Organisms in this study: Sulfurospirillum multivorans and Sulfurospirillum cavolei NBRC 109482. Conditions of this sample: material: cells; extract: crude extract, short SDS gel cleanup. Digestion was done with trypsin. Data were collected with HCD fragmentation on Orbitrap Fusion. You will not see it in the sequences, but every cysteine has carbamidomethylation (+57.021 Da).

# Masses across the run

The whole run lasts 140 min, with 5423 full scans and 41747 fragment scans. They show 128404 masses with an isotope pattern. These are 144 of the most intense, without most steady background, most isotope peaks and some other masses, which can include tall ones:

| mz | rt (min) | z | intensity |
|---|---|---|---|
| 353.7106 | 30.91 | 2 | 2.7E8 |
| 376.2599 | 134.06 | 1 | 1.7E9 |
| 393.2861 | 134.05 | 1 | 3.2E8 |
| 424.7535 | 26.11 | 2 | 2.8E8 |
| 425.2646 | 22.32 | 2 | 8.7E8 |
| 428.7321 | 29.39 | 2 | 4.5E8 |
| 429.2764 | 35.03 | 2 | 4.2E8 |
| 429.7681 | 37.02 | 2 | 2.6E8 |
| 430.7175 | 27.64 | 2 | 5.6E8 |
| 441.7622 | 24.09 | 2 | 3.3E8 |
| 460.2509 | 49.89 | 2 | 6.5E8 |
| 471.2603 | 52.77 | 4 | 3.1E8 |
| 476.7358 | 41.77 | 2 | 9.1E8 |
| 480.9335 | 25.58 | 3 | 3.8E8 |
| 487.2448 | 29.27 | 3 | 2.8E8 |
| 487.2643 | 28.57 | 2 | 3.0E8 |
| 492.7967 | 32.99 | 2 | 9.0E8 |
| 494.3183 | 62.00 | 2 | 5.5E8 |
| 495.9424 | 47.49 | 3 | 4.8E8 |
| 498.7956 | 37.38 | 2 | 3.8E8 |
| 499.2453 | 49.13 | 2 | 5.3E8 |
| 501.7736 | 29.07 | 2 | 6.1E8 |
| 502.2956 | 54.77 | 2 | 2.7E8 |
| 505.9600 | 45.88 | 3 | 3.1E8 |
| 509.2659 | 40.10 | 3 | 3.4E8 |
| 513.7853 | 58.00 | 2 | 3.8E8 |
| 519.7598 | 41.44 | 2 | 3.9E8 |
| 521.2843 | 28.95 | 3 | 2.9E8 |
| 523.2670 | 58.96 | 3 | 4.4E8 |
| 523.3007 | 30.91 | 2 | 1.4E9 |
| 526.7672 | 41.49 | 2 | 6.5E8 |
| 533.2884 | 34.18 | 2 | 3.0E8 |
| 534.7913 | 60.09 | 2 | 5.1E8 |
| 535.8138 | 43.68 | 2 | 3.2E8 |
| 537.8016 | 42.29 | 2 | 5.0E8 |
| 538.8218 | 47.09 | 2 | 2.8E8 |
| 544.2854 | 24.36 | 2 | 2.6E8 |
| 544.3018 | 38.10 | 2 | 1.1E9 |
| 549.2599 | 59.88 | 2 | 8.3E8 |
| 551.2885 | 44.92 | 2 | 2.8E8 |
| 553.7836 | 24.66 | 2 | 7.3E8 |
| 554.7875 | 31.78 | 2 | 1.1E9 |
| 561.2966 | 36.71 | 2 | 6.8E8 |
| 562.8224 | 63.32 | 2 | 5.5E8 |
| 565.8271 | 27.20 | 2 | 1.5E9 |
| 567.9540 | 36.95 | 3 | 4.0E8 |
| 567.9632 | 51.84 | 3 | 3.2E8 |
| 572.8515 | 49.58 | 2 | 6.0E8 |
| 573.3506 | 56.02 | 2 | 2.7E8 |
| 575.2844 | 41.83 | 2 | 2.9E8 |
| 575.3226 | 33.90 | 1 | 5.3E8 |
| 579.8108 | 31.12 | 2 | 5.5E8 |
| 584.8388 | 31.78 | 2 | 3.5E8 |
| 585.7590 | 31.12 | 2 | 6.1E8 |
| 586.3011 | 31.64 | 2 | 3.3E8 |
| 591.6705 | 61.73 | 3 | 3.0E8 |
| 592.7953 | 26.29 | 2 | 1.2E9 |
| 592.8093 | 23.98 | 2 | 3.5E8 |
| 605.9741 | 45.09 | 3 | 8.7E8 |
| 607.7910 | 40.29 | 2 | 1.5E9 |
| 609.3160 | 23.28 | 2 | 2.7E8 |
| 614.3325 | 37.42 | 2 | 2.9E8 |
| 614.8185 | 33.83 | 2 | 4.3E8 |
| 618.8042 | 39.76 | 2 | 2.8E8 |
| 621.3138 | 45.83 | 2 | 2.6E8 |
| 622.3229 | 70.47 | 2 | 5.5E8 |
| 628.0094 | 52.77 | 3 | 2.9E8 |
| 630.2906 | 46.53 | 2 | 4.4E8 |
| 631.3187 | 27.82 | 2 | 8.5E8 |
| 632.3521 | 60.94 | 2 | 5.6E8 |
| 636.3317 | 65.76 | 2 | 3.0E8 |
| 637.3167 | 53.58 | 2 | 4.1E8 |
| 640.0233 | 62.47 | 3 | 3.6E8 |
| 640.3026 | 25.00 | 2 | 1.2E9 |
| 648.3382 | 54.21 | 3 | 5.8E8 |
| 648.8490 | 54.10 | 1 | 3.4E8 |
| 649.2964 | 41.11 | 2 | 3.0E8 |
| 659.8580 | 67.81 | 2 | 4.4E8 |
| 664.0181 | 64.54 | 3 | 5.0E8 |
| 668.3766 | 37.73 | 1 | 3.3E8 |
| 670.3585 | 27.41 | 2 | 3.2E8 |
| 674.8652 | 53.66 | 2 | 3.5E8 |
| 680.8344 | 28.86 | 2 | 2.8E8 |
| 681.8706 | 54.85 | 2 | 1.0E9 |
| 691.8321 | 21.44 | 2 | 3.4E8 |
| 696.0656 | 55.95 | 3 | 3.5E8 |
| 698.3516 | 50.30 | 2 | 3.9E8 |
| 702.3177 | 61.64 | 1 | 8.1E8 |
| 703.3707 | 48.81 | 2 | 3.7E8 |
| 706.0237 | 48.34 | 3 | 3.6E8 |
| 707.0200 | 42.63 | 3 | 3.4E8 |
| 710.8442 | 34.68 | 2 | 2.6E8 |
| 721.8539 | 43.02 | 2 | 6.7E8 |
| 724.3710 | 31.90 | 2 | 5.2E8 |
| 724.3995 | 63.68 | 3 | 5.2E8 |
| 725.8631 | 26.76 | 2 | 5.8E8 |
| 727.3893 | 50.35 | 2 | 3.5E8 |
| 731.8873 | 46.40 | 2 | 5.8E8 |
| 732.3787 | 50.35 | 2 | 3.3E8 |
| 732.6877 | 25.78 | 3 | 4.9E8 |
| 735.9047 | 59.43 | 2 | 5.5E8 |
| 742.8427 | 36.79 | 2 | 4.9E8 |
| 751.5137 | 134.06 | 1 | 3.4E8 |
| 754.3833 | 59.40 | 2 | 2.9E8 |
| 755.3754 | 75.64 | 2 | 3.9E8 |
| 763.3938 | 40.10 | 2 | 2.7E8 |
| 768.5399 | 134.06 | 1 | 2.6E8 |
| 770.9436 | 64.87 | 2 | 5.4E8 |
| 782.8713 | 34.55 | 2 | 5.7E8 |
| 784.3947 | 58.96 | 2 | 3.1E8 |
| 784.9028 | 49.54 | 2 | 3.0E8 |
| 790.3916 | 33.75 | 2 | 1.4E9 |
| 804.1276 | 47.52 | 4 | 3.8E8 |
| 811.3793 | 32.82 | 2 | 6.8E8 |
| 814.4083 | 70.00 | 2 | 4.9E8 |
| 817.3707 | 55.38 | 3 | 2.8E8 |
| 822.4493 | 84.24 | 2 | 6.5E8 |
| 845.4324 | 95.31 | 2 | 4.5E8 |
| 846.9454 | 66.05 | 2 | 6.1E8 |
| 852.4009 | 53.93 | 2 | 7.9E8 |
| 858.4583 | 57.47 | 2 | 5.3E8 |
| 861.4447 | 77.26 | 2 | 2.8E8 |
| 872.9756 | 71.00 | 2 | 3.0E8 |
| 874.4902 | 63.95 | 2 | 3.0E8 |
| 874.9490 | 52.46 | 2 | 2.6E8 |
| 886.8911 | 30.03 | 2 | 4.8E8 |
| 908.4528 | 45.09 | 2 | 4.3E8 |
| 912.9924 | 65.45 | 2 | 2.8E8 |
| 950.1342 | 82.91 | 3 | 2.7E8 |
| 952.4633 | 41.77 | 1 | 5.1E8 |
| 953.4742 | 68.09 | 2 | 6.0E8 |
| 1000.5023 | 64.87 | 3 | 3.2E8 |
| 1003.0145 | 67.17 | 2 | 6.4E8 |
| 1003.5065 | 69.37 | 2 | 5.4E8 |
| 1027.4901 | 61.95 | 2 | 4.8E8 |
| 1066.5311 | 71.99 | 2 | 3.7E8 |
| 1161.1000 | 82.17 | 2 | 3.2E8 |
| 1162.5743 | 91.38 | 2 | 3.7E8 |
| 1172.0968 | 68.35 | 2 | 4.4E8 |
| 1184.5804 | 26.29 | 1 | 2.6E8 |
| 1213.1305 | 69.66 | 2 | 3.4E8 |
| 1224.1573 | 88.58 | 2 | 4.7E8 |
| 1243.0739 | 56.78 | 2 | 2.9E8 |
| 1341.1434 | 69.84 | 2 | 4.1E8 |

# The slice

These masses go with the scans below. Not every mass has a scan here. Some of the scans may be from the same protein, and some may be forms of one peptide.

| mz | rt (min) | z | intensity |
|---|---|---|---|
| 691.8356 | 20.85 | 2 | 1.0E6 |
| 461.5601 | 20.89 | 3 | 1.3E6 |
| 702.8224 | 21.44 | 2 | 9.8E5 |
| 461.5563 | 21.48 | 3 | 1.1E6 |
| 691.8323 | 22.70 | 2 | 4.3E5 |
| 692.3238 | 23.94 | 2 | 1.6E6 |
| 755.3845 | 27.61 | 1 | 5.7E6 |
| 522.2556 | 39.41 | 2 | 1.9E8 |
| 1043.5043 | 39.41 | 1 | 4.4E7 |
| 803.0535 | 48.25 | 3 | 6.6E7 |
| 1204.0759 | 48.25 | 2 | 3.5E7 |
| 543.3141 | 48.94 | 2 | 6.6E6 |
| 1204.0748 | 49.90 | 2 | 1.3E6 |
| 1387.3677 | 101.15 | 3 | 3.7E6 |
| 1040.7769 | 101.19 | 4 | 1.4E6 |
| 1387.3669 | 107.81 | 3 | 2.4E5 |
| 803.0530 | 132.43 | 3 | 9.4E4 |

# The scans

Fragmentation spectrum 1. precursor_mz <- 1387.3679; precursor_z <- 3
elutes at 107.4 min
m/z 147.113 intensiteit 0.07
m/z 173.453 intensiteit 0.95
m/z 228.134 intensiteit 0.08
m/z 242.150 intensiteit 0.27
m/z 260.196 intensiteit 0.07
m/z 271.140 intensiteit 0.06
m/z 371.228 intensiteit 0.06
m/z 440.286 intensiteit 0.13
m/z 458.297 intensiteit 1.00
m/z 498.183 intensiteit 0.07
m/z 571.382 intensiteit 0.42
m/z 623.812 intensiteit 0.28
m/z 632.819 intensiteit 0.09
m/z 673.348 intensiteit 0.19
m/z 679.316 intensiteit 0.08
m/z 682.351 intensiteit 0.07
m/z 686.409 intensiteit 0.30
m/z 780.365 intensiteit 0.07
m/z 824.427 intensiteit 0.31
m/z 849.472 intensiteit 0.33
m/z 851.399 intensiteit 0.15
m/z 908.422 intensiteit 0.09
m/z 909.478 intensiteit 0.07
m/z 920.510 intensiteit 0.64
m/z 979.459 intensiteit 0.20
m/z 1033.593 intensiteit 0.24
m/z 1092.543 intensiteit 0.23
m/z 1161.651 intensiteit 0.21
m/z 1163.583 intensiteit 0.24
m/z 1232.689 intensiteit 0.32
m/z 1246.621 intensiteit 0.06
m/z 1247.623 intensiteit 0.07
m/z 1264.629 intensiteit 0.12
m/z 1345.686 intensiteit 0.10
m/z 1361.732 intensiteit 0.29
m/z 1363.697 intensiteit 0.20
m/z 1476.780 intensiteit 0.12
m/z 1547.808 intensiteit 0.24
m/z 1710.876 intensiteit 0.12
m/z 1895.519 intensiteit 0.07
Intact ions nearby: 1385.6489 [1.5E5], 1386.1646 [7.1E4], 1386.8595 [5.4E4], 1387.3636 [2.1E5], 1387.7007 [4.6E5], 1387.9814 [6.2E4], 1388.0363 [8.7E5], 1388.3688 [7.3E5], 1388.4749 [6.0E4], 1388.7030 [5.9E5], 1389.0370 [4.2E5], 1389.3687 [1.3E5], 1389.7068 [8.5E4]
Suggested sequence: INQDAHTAGALATVLNGVAVDTESTYWEAQIAYDLPTIK
Certainty: 99%
Next best: n/a
Protein: Outer membrane porin (SMUL_0926, A0AA86AMI0)
Peaks accounted for:
ion	m/z
y1	147.113
y2	260.196
y4	458.297
y5	571.382
y6	686.409
y7	849.472
y8	920.510
y9	1033.593
y10	1161.651
y11	1232.689
y12	1361.732
y13	1547.808
y14	1710.876
b2	228.134
b6	679.316
b7	780.365
b8	851.399
b9	908.422
b10	979.459
b11	1092.543
b12	1163.583
b13	1264.629
b13++	632.819
b14	1363.697
b14++	682.351
b15	1476.780
b17++	824.427
b19++	909.478
y4-H2O	440.286
b13-H2O	1246.621
b13-H2O++	623.812
b14-H2O	1345.686
b14-H2O++	673.348
internal-QI	242.150
internal-NGV	271.140
b13-H2O iso1	1247.623

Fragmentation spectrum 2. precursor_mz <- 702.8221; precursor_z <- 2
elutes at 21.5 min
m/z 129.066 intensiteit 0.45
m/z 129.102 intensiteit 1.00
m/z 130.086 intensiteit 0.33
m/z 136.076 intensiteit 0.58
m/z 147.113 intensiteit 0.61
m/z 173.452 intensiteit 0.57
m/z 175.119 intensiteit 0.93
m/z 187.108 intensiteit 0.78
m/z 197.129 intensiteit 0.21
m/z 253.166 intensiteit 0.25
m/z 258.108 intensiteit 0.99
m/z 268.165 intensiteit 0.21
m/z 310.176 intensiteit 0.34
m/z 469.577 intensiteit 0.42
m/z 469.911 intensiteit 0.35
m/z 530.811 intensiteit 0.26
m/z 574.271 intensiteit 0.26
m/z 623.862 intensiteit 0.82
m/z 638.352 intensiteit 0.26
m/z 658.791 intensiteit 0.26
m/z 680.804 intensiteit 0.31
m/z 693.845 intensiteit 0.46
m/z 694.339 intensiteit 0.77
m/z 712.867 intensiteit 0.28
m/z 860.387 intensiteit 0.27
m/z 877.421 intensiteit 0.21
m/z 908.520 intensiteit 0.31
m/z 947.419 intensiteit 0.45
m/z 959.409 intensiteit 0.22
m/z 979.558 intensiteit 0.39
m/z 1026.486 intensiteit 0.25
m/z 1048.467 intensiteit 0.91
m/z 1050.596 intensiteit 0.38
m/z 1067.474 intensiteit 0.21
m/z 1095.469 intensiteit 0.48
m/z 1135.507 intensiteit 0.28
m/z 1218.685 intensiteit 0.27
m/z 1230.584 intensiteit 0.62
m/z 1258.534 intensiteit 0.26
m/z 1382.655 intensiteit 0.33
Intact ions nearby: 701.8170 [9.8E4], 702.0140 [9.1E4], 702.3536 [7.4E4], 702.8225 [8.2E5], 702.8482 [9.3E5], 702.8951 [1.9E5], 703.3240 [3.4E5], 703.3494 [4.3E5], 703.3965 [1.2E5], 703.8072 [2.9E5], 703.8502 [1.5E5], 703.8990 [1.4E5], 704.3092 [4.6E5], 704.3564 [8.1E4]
Suggested sequence: none found

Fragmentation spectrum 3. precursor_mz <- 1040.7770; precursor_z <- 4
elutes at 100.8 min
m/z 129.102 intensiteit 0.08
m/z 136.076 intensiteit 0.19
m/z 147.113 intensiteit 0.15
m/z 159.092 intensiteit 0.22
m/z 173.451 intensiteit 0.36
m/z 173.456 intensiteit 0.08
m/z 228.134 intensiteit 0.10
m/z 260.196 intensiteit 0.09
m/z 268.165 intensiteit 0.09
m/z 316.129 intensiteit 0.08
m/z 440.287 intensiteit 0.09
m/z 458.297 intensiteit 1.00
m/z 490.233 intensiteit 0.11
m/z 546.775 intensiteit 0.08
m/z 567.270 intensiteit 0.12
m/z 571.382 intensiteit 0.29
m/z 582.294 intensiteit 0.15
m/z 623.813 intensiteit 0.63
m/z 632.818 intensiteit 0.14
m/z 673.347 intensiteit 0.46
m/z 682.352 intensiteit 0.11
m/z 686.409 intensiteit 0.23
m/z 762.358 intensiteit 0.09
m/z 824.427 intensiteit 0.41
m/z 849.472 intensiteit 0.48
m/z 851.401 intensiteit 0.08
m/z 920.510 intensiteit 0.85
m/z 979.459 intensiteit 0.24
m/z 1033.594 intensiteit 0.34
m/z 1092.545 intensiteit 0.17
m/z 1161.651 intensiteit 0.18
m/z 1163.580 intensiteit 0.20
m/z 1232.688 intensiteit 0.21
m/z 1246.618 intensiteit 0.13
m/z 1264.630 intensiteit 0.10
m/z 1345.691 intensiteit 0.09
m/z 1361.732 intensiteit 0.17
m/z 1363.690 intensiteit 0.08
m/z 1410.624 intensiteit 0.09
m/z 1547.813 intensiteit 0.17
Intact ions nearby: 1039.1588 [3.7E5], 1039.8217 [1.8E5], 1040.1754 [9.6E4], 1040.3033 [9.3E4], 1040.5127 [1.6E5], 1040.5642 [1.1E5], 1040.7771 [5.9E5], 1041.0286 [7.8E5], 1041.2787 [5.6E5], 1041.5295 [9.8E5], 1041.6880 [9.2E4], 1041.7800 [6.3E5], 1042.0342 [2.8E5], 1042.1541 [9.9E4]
Same neutral mass as scan 1, in a different charge state, but 7 min earlier. The peaks in common include scan 1's y6, y7, y8, y9, y10, y11, y12 and y13.
Suggested sequence: INQDAHTAGALATVLNGVAVDTESTYWEAQIAYDLPTIK
Certainty: 99%
Next best: n/a
Protein: Outer membrane porin (SMUL_0926, A0AA86AMI0)
Peaks accounted for:
ion	m/z
y1	147.113
y2	260.196
y4	458.297
y5	571.382
y6	686.409
y7	849.472
y8	920.510
y9	1033.594
y10	1161.651
y11	1232.688
y12	1361.732
y13	1547.813
b2	228.134
b8	851.401
b10	979.459
b10++	490.233
b11	1092.545
b11++	546.775
b12	1163.580
b12++	582.294
b13	1264.630
b13++	632.818
b14	1363.690
b14++	682.352
b17++	824.427
y1-H2O	129.102
y4-H2O	440.287
b7-H2O	762.358
b13-H2O	1246.618
b13-H2O++	623.813
b14-H2O	1345.691
b14-H2O++	673.347
internal-WE	316.129
Y immonium	136.076
W immonium	159.092

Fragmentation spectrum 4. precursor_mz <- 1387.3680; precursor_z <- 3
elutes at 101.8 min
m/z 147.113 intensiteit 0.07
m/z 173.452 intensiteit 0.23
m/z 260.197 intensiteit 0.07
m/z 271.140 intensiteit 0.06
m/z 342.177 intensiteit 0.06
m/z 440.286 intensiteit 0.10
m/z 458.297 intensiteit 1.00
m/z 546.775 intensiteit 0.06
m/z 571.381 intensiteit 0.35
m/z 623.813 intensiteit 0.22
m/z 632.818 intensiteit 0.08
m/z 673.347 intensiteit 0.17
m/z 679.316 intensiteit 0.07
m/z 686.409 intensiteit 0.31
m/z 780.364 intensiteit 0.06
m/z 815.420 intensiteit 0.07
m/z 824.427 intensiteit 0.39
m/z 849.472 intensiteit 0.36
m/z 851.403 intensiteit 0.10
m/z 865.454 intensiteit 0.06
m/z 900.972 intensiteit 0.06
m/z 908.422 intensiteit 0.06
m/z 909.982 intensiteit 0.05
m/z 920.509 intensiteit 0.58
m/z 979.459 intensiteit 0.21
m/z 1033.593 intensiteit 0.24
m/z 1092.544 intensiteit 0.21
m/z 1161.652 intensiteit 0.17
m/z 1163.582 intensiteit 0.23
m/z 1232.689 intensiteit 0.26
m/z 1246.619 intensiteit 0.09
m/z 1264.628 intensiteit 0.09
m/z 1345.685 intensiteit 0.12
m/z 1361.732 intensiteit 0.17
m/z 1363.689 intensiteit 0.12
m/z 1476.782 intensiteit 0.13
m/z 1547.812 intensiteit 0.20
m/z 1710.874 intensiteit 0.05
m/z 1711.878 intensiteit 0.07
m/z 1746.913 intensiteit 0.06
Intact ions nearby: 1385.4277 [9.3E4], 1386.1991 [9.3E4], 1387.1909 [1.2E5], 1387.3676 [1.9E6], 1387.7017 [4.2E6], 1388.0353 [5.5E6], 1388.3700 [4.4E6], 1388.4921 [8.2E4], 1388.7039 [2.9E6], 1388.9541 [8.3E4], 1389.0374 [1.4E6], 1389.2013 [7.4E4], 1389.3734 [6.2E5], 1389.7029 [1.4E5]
The same precursor as scan 1, but 6 min earlier. The peaks in common include that scan's y7, y8, y9, y10, y11, y12, y13 and y14.
Suggested sequence: INQDAHTAGALATVLNGVAVDTESTYWEAQIAYDLPTIK
Certainty: 99%
Next best: n/a
Protein: Outer membrane porin (SMUL_0926, A0AA86AMI0)
Peaks accounted for:
ion	m/z
y1	147.113
y2	260.197
y4	458.297
y5	571.381
y6	686.409
y7	849.472
y8	920.509
y9	1033.593
y10	1161.652
y11	1232.689
y12	1361.732
y13	1547.812
y14	1710.874
b6	679.316
b7	780.364
b8	851.403
b9	908.422
b10	979.459
b11	1092.544
b11++	546.775
b12	1163.582
b13	1264.628
b13++	632.818
b14	1363.689
b15	1476.782
b17++	824.427
b18	1746.913
y4-H2O	440.286
b13-H2O	1246.619
b13-H2O++	623.813
b14-H2O	1345.685
b14-H2O++	673.347
b17-H2O++	815.420
b18-NH3++	865.454
b19-NH3++	900.972
internal-NGV	271.140
internal-NGVA	342.177
y14 iso1	1711.878

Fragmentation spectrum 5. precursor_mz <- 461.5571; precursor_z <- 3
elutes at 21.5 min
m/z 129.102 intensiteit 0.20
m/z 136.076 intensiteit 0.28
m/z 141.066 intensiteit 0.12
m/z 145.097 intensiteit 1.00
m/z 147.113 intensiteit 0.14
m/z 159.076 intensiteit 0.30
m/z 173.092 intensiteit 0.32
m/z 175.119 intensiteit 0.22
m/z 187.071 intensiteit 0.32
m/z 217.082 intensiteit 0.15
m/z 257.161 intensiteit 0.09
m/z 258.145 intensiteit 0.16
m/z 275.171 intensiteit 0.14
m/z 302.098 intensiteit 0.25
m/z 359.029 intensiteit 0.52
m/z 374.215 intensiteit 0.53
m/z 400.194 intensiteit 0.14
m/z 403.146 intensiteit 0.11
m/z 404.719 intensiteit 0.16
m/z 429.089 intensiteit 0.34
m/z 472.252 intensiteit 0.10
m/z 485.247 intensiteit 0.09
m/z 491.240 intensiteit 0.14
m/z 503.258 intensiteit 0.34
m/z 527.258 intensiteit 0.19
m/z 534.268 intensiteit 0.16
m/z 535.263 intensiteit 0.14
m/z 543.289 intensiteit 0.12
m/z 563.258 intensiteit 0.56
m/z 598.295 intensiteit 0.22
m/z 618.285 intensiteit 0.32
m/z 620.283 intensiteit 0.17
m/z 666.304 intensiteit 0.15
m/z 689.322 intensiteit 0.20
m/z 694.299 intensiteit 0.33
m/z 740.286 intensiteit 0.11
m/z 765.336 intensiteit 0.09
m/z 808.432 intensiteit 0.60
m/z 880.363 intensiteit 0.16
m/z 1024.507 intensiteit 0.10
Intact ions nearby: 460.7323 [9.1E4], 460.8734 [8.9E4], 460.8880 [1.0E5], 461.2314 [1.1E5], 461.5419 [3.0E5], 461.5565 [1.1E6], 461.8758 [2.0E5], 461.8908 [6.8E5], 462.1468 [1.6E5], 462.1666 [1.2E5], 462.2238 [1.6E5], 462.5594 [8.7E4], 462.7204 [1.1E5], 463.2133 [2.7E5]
Suggested sequence: GAEVTSGANTNAYK
Certainty: 60%
Next best: n/a
Protein: Outer membrane porin (SMUL_0926, A0AA86AMI0), if the peptide is right
Peaks accounted for:
ion	m/z
y1	147.113
y1-H2O	129.102
Y immonium	136.076
Further peaks fit a co-eluting peptide: NREYMADEGAAR (3+, m/z 461.54): y1 175.119, y4 374.215, b3 400.194, y5 503.258, b4 563.258, y6 618.285, y7 689.322, b5 694.299, b6 765.336, b7 880.363

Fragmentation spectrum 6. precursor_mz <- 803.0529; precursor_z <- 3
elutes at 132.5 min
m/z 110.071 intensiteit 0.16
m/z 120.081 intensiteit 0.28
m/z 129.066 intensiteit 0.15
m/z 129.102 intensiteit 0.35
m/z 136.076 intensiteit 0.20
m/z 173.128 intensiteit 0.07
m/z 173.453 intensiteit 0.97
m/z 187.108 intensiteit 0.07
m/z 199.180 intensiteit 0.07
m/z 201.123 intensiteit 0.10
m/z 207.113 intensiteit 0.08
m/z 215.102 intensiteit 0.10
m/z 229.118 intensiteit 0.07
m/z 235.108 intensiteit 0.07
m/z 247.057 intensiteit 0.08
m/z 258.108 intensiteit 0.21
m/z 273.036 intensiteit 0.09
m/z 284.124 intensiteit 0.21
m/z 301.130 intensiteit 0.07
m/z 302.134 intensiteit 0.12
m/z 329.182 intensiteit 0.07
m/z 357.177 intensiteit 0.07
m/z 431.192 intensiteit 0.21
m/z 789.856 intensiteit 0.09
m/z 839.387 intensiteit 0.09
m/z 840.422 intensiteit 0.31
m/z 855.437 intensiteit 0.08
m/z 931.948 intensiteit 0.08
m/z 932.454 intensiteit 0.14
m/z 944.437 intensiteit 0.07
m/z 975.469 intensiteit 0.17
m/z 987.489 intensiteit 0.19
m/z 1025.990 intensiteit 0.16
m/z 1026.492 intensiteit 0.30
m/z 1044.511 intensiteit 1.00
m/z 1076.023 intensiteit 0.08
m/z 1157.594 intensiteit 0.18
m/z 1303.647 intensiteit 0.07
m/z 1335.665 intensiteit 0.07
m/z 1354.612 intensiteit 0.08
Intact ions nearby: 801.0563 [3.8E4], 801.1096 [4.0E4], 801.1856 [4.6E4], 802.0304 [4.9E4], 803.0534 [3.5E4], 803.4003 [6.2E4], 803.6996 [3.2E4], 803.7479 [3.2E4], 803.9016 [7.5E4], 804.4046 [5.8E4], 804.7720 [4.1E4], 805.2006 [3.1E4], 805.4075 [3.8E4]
Suggested sequence: GAEVTSGANTNAYKVEVGYDFSK
Certainty: 90%
Next best: n/a
Protein: Outer membrane porin (SMUL_0926, A0AA86AMI0)
Peaks accounted for:
ion	m/z
y8	944.437
y17++	931.948
y18++	975.469
y19++	1025.990
b2	129.066
b3	258.108
b4	357.177
y1-H2O	129.102
a4	329.182
F immonium	120.081
Y immonium	136.076
y17++ iso1	932.454
y19++ iso1	1026.492
Further peaks fit a co-eluting peptide: DVSFIGFGTFSTATR (2+, m/z 803.40): b2 215.102, b3 302.134, y8 840.422, y9 987.489, y10 1044.511, y11 1157.594

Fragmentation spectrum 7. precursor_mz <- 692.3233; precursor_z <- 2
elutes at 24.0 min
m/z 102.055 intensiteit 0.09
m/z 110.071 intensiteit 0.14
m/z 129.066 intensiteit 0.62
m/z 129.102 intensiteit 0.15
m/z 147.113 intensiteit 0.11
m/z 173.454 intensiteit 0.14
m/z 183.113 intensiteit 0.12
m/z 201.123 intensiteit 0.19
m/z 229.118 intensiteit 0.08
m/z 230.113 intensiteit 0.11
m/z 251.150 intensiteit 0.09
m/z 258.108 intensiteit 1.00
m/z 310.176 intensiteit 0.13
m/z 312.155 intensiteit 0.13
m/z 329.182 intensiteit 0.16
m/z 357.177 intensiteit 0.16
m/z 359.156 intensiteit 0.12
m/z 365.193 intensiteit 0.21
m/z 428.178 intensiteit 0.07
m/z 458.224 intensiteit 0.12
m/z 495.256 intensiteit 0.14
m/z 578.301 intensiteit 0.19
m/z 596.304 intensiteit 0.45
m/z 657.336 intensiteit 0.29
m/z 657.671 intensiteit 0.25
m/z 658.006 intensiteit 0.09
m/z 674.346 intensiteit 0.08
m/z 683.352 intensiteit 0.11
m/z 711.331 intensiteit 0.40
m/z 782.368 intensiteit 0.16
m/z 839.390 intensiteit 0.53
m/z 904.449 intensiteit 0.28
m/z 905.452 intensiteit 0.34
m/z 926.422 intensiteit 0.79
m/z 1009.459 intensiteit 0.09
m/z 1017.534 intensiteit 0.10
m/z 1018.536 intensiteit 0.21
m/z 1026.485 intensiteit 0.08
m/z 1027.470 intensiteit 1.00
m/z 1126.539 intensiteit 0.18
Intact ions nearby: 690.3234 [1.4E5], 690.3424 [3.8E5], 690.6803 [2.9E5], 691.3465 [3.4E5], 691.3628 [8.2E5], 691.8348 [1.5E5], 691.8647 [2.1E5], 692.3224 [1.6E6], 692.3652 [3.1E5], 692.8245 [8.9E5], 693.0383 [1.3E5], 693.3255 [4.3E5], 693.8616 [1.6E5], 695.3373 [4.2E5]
Compared with scan 6, this peptide measures about 1023.50 Da lighter. The peaks in common include scan 6's b2, b3 and b4.
Suggested sequence: GAEVTSGAN[+0.9840]TNAYK
Certainty: 99%
Next best: n/a
Protein: Outer membrane porin (SMUL_0926, A0AA86AMI0)
Peaks accounted for:
ion	m/z
y1	147.113
y2	310.176
y4	495.256
y5	596.304
y6	711.331
y7	782.368
y8	839.390
y9	926.422
y10	1027.470
y11	1126.539
b2	129.066
b3	258.108
b4	357.177
b5	458.224
y1-H2O	129.102
y10-H2O	1009.459
a3	230.113
a4	329.182
internal-VT-H2O	183.113
internal-VT	201.123
internal-EV	229.118
E immonium	102.055

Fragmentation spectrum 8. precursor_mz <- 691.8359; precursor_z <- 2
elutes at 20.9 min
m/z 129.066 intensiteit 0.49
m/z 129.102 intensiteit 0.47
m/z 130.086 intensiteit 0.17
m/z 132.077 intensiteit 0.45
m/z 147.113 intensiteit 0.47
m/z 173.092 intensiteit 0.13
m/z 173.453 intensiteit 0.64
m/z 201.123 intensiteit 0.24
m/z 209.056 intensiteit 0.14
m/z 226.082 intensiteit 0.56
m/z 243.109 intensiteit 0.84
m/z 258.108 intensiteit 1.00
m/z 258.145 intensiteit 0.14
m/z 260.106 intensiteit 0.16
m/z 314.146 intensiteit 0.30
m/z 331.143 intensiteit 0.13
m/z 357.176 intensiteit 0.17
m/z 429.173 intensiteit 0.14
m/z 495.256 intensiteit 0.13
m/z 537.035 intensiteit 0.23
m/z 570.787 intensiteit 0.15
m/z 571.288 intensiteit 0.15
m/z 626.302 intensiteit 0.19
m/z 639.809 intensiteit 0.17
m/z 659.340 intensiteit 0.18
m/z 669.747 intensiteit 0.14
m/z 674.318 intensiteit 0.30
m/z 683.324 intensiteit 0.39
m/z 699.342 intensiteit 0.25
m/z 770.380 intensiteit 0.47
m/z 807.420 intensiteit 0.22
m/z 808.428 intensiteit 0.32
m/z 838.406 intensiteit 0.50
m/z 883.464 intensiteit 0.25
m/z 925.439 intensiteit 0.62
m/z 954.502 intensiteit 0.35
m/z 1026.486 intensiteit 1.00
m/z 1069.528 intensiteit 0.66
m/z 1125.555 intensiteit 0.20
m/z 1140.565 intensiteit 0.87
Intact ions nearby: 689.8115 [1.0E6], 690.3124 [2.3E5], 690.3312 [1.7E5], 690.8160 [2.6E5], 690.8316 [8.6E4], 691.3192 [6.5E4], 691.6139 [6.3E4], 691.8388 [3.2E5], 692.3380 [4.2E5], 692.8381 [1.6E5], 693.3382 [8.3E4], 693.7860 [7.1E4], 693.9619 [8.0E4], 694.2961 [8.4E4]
Against scan 7, the neutral mass is about 0.97 Da lighter. Shared peaks include scan 7's b2, b3, b4, y1 and y4. Moved by the same mass: scan 7's y8 to 838.406, y9 to 925.439, y10 to 1026.486, y11 to 1125.555.
Suggested sequence: GAEVTSGANTNAYK
Certainty: 90%
Next best: n/a
Protein: Outer membrane porin (SMUL_0926, A0AA86AMI0)
Peaks accounted for:
ion	m/z
y1	147.113
y4	495.256
y8	838.406
y9	925.439
y10	1026.486
y11	1125.555
b2	129.066
b3	258.108
b4	357.176
y1-H2O	129.102
y1-NH3	130.086
precursor-NH3++	683.324
internal-GAN	243.109

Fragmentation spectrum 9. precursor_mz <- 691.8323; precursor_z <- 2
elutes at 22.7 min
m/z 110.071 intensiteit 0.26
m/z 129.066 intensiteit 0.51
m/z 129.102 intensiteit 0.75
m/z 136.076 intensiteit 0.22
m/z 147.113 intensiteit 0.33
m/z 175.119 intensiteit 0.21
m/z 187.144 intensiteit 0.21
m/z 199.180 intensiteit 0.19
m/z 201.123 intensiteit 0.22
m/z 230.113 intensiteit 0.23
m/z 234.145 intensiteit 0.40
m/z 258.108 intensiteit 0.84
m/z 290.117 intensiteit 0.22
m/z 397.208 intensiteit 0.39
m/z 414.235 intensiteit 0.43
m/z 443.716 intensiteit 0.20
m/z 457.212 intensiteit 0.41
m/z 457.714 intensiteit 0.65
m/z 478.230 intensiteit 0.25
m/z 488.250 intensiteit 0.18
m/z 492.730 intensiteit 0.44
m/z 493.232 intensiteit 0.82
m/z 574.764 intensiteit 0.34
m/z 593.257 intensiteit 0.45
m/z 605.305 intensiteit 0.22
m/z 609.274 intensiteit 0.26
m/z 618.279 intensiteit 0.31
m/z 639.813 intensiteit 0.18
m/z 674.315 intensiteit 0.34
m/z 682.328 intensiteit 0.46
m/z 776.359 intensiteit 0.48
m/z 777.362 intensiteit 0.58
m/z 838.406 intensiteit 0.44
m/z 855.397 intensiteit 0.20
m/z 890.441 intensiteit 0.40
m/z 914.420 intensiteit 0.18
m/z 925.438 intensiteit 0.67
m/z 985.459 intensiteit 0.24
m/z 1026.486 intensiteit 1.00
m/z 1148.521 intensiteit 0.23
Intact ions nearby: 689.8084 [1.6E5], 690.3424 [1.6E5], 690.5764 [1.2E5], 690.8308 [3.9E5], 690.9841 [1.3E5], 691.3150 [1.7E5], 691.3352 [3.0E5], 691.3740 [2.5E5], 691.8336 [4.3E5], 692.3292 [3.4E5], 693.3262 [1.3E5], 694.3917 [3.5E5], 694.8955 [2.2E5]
Same precursor as scan 8, but 2 min later. Shared peaks include scan 8's b2, b3, y1, y8, y9 and y10.
Suggested sequence: GAEVTSGANTNAYK
Certainty: 90%
Next best: n/a
Protein: Outer membrane porin (SMUL_0926, A0AA86AMI0)
Peaks accounted for:
ion	m/z
y1	147.113
y8	838.406
y9	925.438
y10	1026.486
b2	129.066
b3	258.108
y1-H2O	129.102
y4-NH3	478.230
a3	230.113
Y immonium	136.076

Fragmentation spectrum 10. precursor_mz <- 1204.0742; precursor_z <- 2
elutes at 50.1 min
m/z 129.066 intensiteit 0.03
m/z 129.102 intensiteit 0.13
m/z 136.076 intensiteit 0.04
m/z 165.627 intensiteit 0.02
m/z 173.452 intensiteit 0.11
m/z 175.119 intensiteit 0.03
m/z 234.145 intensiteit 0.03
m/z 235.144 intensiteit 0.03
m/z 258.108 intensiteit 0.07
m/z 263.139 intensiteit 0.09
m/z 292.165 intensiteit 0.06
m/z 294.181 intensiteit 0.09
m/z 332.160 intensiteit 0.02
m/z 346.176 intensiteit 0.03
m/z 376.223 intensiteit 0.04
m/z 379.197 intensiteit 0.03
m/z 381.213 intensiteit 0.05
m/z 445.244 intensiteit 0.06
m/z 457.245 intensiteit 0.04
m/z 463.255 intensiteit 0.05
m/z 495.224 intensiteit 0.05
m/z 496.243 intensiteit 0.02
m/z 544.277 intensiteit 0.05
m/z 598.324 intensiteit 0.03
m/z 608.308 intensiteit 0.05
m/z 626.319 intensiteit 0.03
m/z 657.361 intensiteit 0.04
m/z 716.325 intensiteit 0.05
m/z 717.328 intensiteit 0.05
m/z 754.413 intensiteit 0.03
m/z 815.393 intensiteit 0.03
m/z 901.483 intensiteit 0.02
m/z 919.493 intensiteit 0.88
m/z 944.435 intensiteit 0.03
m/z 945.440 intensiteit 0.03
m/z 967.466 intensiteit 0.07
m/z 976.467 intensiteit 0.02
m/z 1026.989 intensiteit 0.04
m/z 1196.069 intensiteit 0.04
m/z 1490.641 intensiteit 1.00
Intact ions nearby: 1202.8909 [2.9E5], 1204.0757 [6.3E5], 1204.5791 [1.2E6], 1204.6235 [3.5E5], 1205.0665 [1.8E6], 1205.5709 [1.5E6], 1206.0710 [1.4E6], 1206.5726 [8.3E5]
The same neutral mass as scan 6, in a different charge state, but 82 min earlier. Shared peaks include that scan's b2, b3 and y8.
Suggested sequence: GAEVTSGANTNAYKVEVGYDFSK
Certainty: 90%
Next best: n/a
Protein: Outer membrane porin (SMUL_0926, A0AA86AMI0)
Peaks accounted for:
ion	m/z
y2	234.145
y3	381.213
y4	496.243
y6	716.325
y7	815.393
y8	944.435
b2	129.066
b3	258.108
y1-H2O	129.102
Y immonium	136.076
y8 iso1	945.440

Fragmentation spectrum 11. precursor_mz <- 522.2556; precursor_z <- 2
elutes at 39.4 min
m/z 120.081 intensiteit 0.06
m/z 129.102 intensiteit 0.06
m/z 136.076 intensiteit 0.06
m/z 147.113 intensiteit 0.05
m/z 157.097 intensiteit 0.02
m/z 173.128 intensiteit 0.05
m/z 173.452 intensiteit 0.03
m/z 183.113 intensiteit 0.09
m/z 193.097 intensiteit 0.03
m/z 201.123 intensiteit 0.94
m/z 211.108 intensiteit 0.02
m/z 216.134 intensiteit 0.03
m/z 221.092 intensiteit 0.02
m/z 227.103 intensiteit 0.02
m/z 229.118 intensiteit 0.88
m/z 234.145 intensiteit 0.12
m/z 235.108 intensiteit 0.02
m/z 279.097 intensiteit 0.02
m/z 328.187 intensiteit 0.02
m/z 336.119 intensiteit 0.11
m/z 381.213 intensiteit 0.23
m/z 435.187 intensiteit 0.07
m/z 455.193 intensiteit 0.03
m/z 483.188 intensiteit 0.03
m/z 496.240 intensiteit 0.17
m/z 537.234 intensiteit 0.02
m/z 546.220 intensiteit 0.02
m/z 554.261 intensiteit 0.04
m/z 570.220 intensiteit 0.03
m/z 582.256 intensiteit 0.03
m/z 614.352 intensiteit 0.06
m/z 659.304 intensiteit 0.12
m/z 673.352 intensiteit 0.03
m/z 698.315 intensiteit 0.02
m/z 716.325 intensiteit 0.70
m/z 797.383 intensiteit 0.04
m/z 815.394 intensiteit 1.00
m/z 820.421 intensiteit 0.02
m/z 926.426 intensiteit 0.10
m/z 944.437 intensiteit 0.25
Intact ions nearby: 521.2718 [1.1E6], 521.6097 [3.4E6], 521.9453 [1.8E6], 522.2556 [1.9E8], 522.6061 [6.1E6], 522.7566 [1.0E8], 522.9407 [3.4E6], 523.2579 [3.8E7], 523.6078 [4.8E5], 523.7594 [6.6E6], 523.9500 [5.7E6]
Compared with scan 10, the neutral mass is about 1363.64 Da lighter. Shared peaks include that scan's y2, y3, y4, y6, y7 and y8.
Suggested sequence: VEVGYDFSK
Certainty: 99%
Next best: n/a
Protein: Outer membrane porin (SMUL_0926, A0AA86AMI0)
Peaks accounted for:
ion	m/z
y1	147.113
y2	234.145
y3	381.213
y4	496.240
y5	659.304
y6	716.325
y7	815.394
y8	944.437
b2	229.118
b3	328.187
y1-H2O	129.102
y2-H2O	216.134
y6-H2O	698.315
y7-H2O	797.383
y8-H2O	926.426
b2-H2O	211.108
a2	201.123
internal-VG	157.097
internal-GY-CO	193.097
internal-GY	221.092
internal-FS	235.108
internal-YD	279.097
internal-GYD	336.119
internal-VGYD	435.187
internal-GYDF	483.188
F immonium	120.081
Y immonium	136.076

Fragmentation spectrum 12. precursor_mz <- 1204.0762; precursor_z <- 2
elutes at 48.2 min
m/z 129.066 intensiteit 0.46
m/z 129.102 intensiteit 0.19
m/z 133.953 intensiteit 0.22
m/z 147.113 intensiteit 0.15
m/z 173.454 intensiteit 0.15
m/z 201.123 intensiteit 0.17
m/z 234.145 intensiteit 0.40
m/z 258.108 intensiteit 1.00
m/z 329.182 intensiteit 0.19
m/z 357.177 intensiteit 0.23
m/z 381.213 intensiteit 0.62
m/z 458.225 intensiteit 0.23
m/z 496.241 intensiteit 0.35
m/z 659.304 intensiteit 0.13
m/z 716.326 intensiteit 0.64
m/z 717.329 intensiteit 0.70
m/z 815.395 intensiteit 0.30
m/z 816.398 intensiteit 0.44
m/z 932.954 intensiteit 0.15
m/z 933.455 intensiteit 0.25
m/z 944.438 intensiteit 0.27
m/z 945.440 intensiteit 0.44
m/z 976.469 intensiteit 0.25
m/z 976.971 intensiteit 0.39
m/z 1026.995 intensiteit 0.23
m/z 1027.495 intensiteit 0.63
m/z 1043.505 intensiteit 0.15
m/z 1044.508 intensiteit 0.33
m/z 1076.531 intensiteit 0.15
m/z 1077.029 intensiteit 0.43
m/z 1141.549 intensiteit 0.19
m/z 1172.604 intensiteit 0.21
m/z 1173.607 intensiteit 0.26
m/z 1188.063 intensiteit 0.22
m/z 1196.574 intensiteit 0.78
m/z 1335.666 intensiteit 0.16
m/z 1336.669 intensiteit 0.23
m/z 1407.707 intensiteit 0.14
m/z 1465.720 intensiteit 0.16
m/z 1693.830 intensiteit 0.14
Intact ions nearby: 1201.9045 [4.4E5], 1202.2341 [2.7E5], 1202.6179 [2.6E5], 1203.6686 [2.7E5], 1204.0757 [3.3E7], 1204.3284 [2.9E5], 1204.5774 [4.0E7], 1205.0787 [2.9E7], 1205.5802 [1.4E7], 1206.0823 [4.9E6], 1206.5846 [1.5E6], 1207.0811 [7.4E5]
The same neutral mass as scan 6, in a different charge state, but 84 min earlier. Recurring here: that scan's b2, b3, b4 and y8.
Suggested sequence: GAEVTSGANTNAYKVEVGYDFSK
Certainty: 99%
Next best: n/a
Protein: Outer membrane porin (SMUL_0926, A0AA86AMI0)
Peaks accounted for:
ion	m/z
y1	147.113
y2	234.145
y3	381.213
y4	496.241
y5	659.304
y6	716.326
y7	815.395
y8	944.438
y9	1043.505
b2	129.066
b3	258.108
b4	357.177
b5	458.225
y1-H2O	129.102
a4	329.182

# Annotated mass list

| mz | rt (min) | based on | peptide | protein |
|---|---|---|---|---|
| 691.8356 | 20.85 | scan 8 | GAEVTSGANTNAYK | Outer membrane porin (A0AA86AMI0) |
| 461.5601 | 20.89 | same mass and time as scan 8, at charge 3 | GAEVTSGANTNAYK | Outer membrane porin (A0AA86AMI0) |
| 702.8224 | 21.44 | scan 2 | not assigned | - |
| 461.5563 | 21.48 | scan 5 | GAEVTSGANTNAYK (uncertain) | Outer membrane porin (A0AA86AMI0), if the peptide is right |
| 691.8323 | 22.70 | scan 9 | GAEVTSGANTNAYK | Outer membrane porin (A0AA86AMI0) |
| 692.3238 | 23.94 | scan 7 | GAEVTSGAN[+0.9840]TNAYK | Outer membrane porin (A0AA86AMI0) |
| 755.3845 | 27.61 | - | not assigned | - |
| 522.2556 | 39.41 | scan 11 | VEVGYDFSK | Outer membrane porin (A0AA86AMI0) |
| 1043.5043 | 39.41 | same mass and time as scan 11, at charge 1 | VEVGYDFSK | Outer membrane porin (A0AA86AMI0) |
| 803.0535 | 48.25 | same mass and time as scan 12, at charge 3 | GAEVTSGANTNAYKVEVGYDFSK | Outer membrane porin (A0AA86AMI0) |
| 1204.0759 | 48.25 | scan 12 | GAEVTSGANTNAYKVEVGYDFSK | Outer membrane porin (A0AA86AMI0) |
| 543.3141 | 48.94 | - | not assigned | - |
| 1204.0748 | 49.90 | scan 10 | GAEVTSGANTNAYKVEVGYDFSK | Outer membrane porin (A0AA86AMI0) |
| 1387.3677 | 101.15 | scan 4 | INQDAHTAGALATVLNGVAVDTESTYWEAQIAYDLPTIK | Outer membrane porin (A0AA86AMI0) |
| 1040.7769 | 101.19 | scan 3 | INQDAHTAGALATVLNGVAVDTESTYWEAQIAYDLPTIK | Outer membrane porin (A0AA86AMI0) |
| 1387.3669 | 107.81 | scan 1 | INQDAHTAGALATVLNGVAVDTESTYWEAQIAYDLPTIK | Outer membrane porin (A0AA86AMI0) |
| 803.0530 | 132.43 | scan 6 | GAEVTSGANTNAYKVEVGYDFSK | Outer membrane porin (A0AA86AMI0) |

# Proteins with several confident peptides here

- Scans 1, 3, 4, 6, 7, 8, 9, 10, 11 and 12: 4 peptides of Outer membrane porin (SMUL_0926, A0AA86AMI0). These scans cover residues 341-363 and 378-416 of its 448 residues. Scan 5 may belong here too.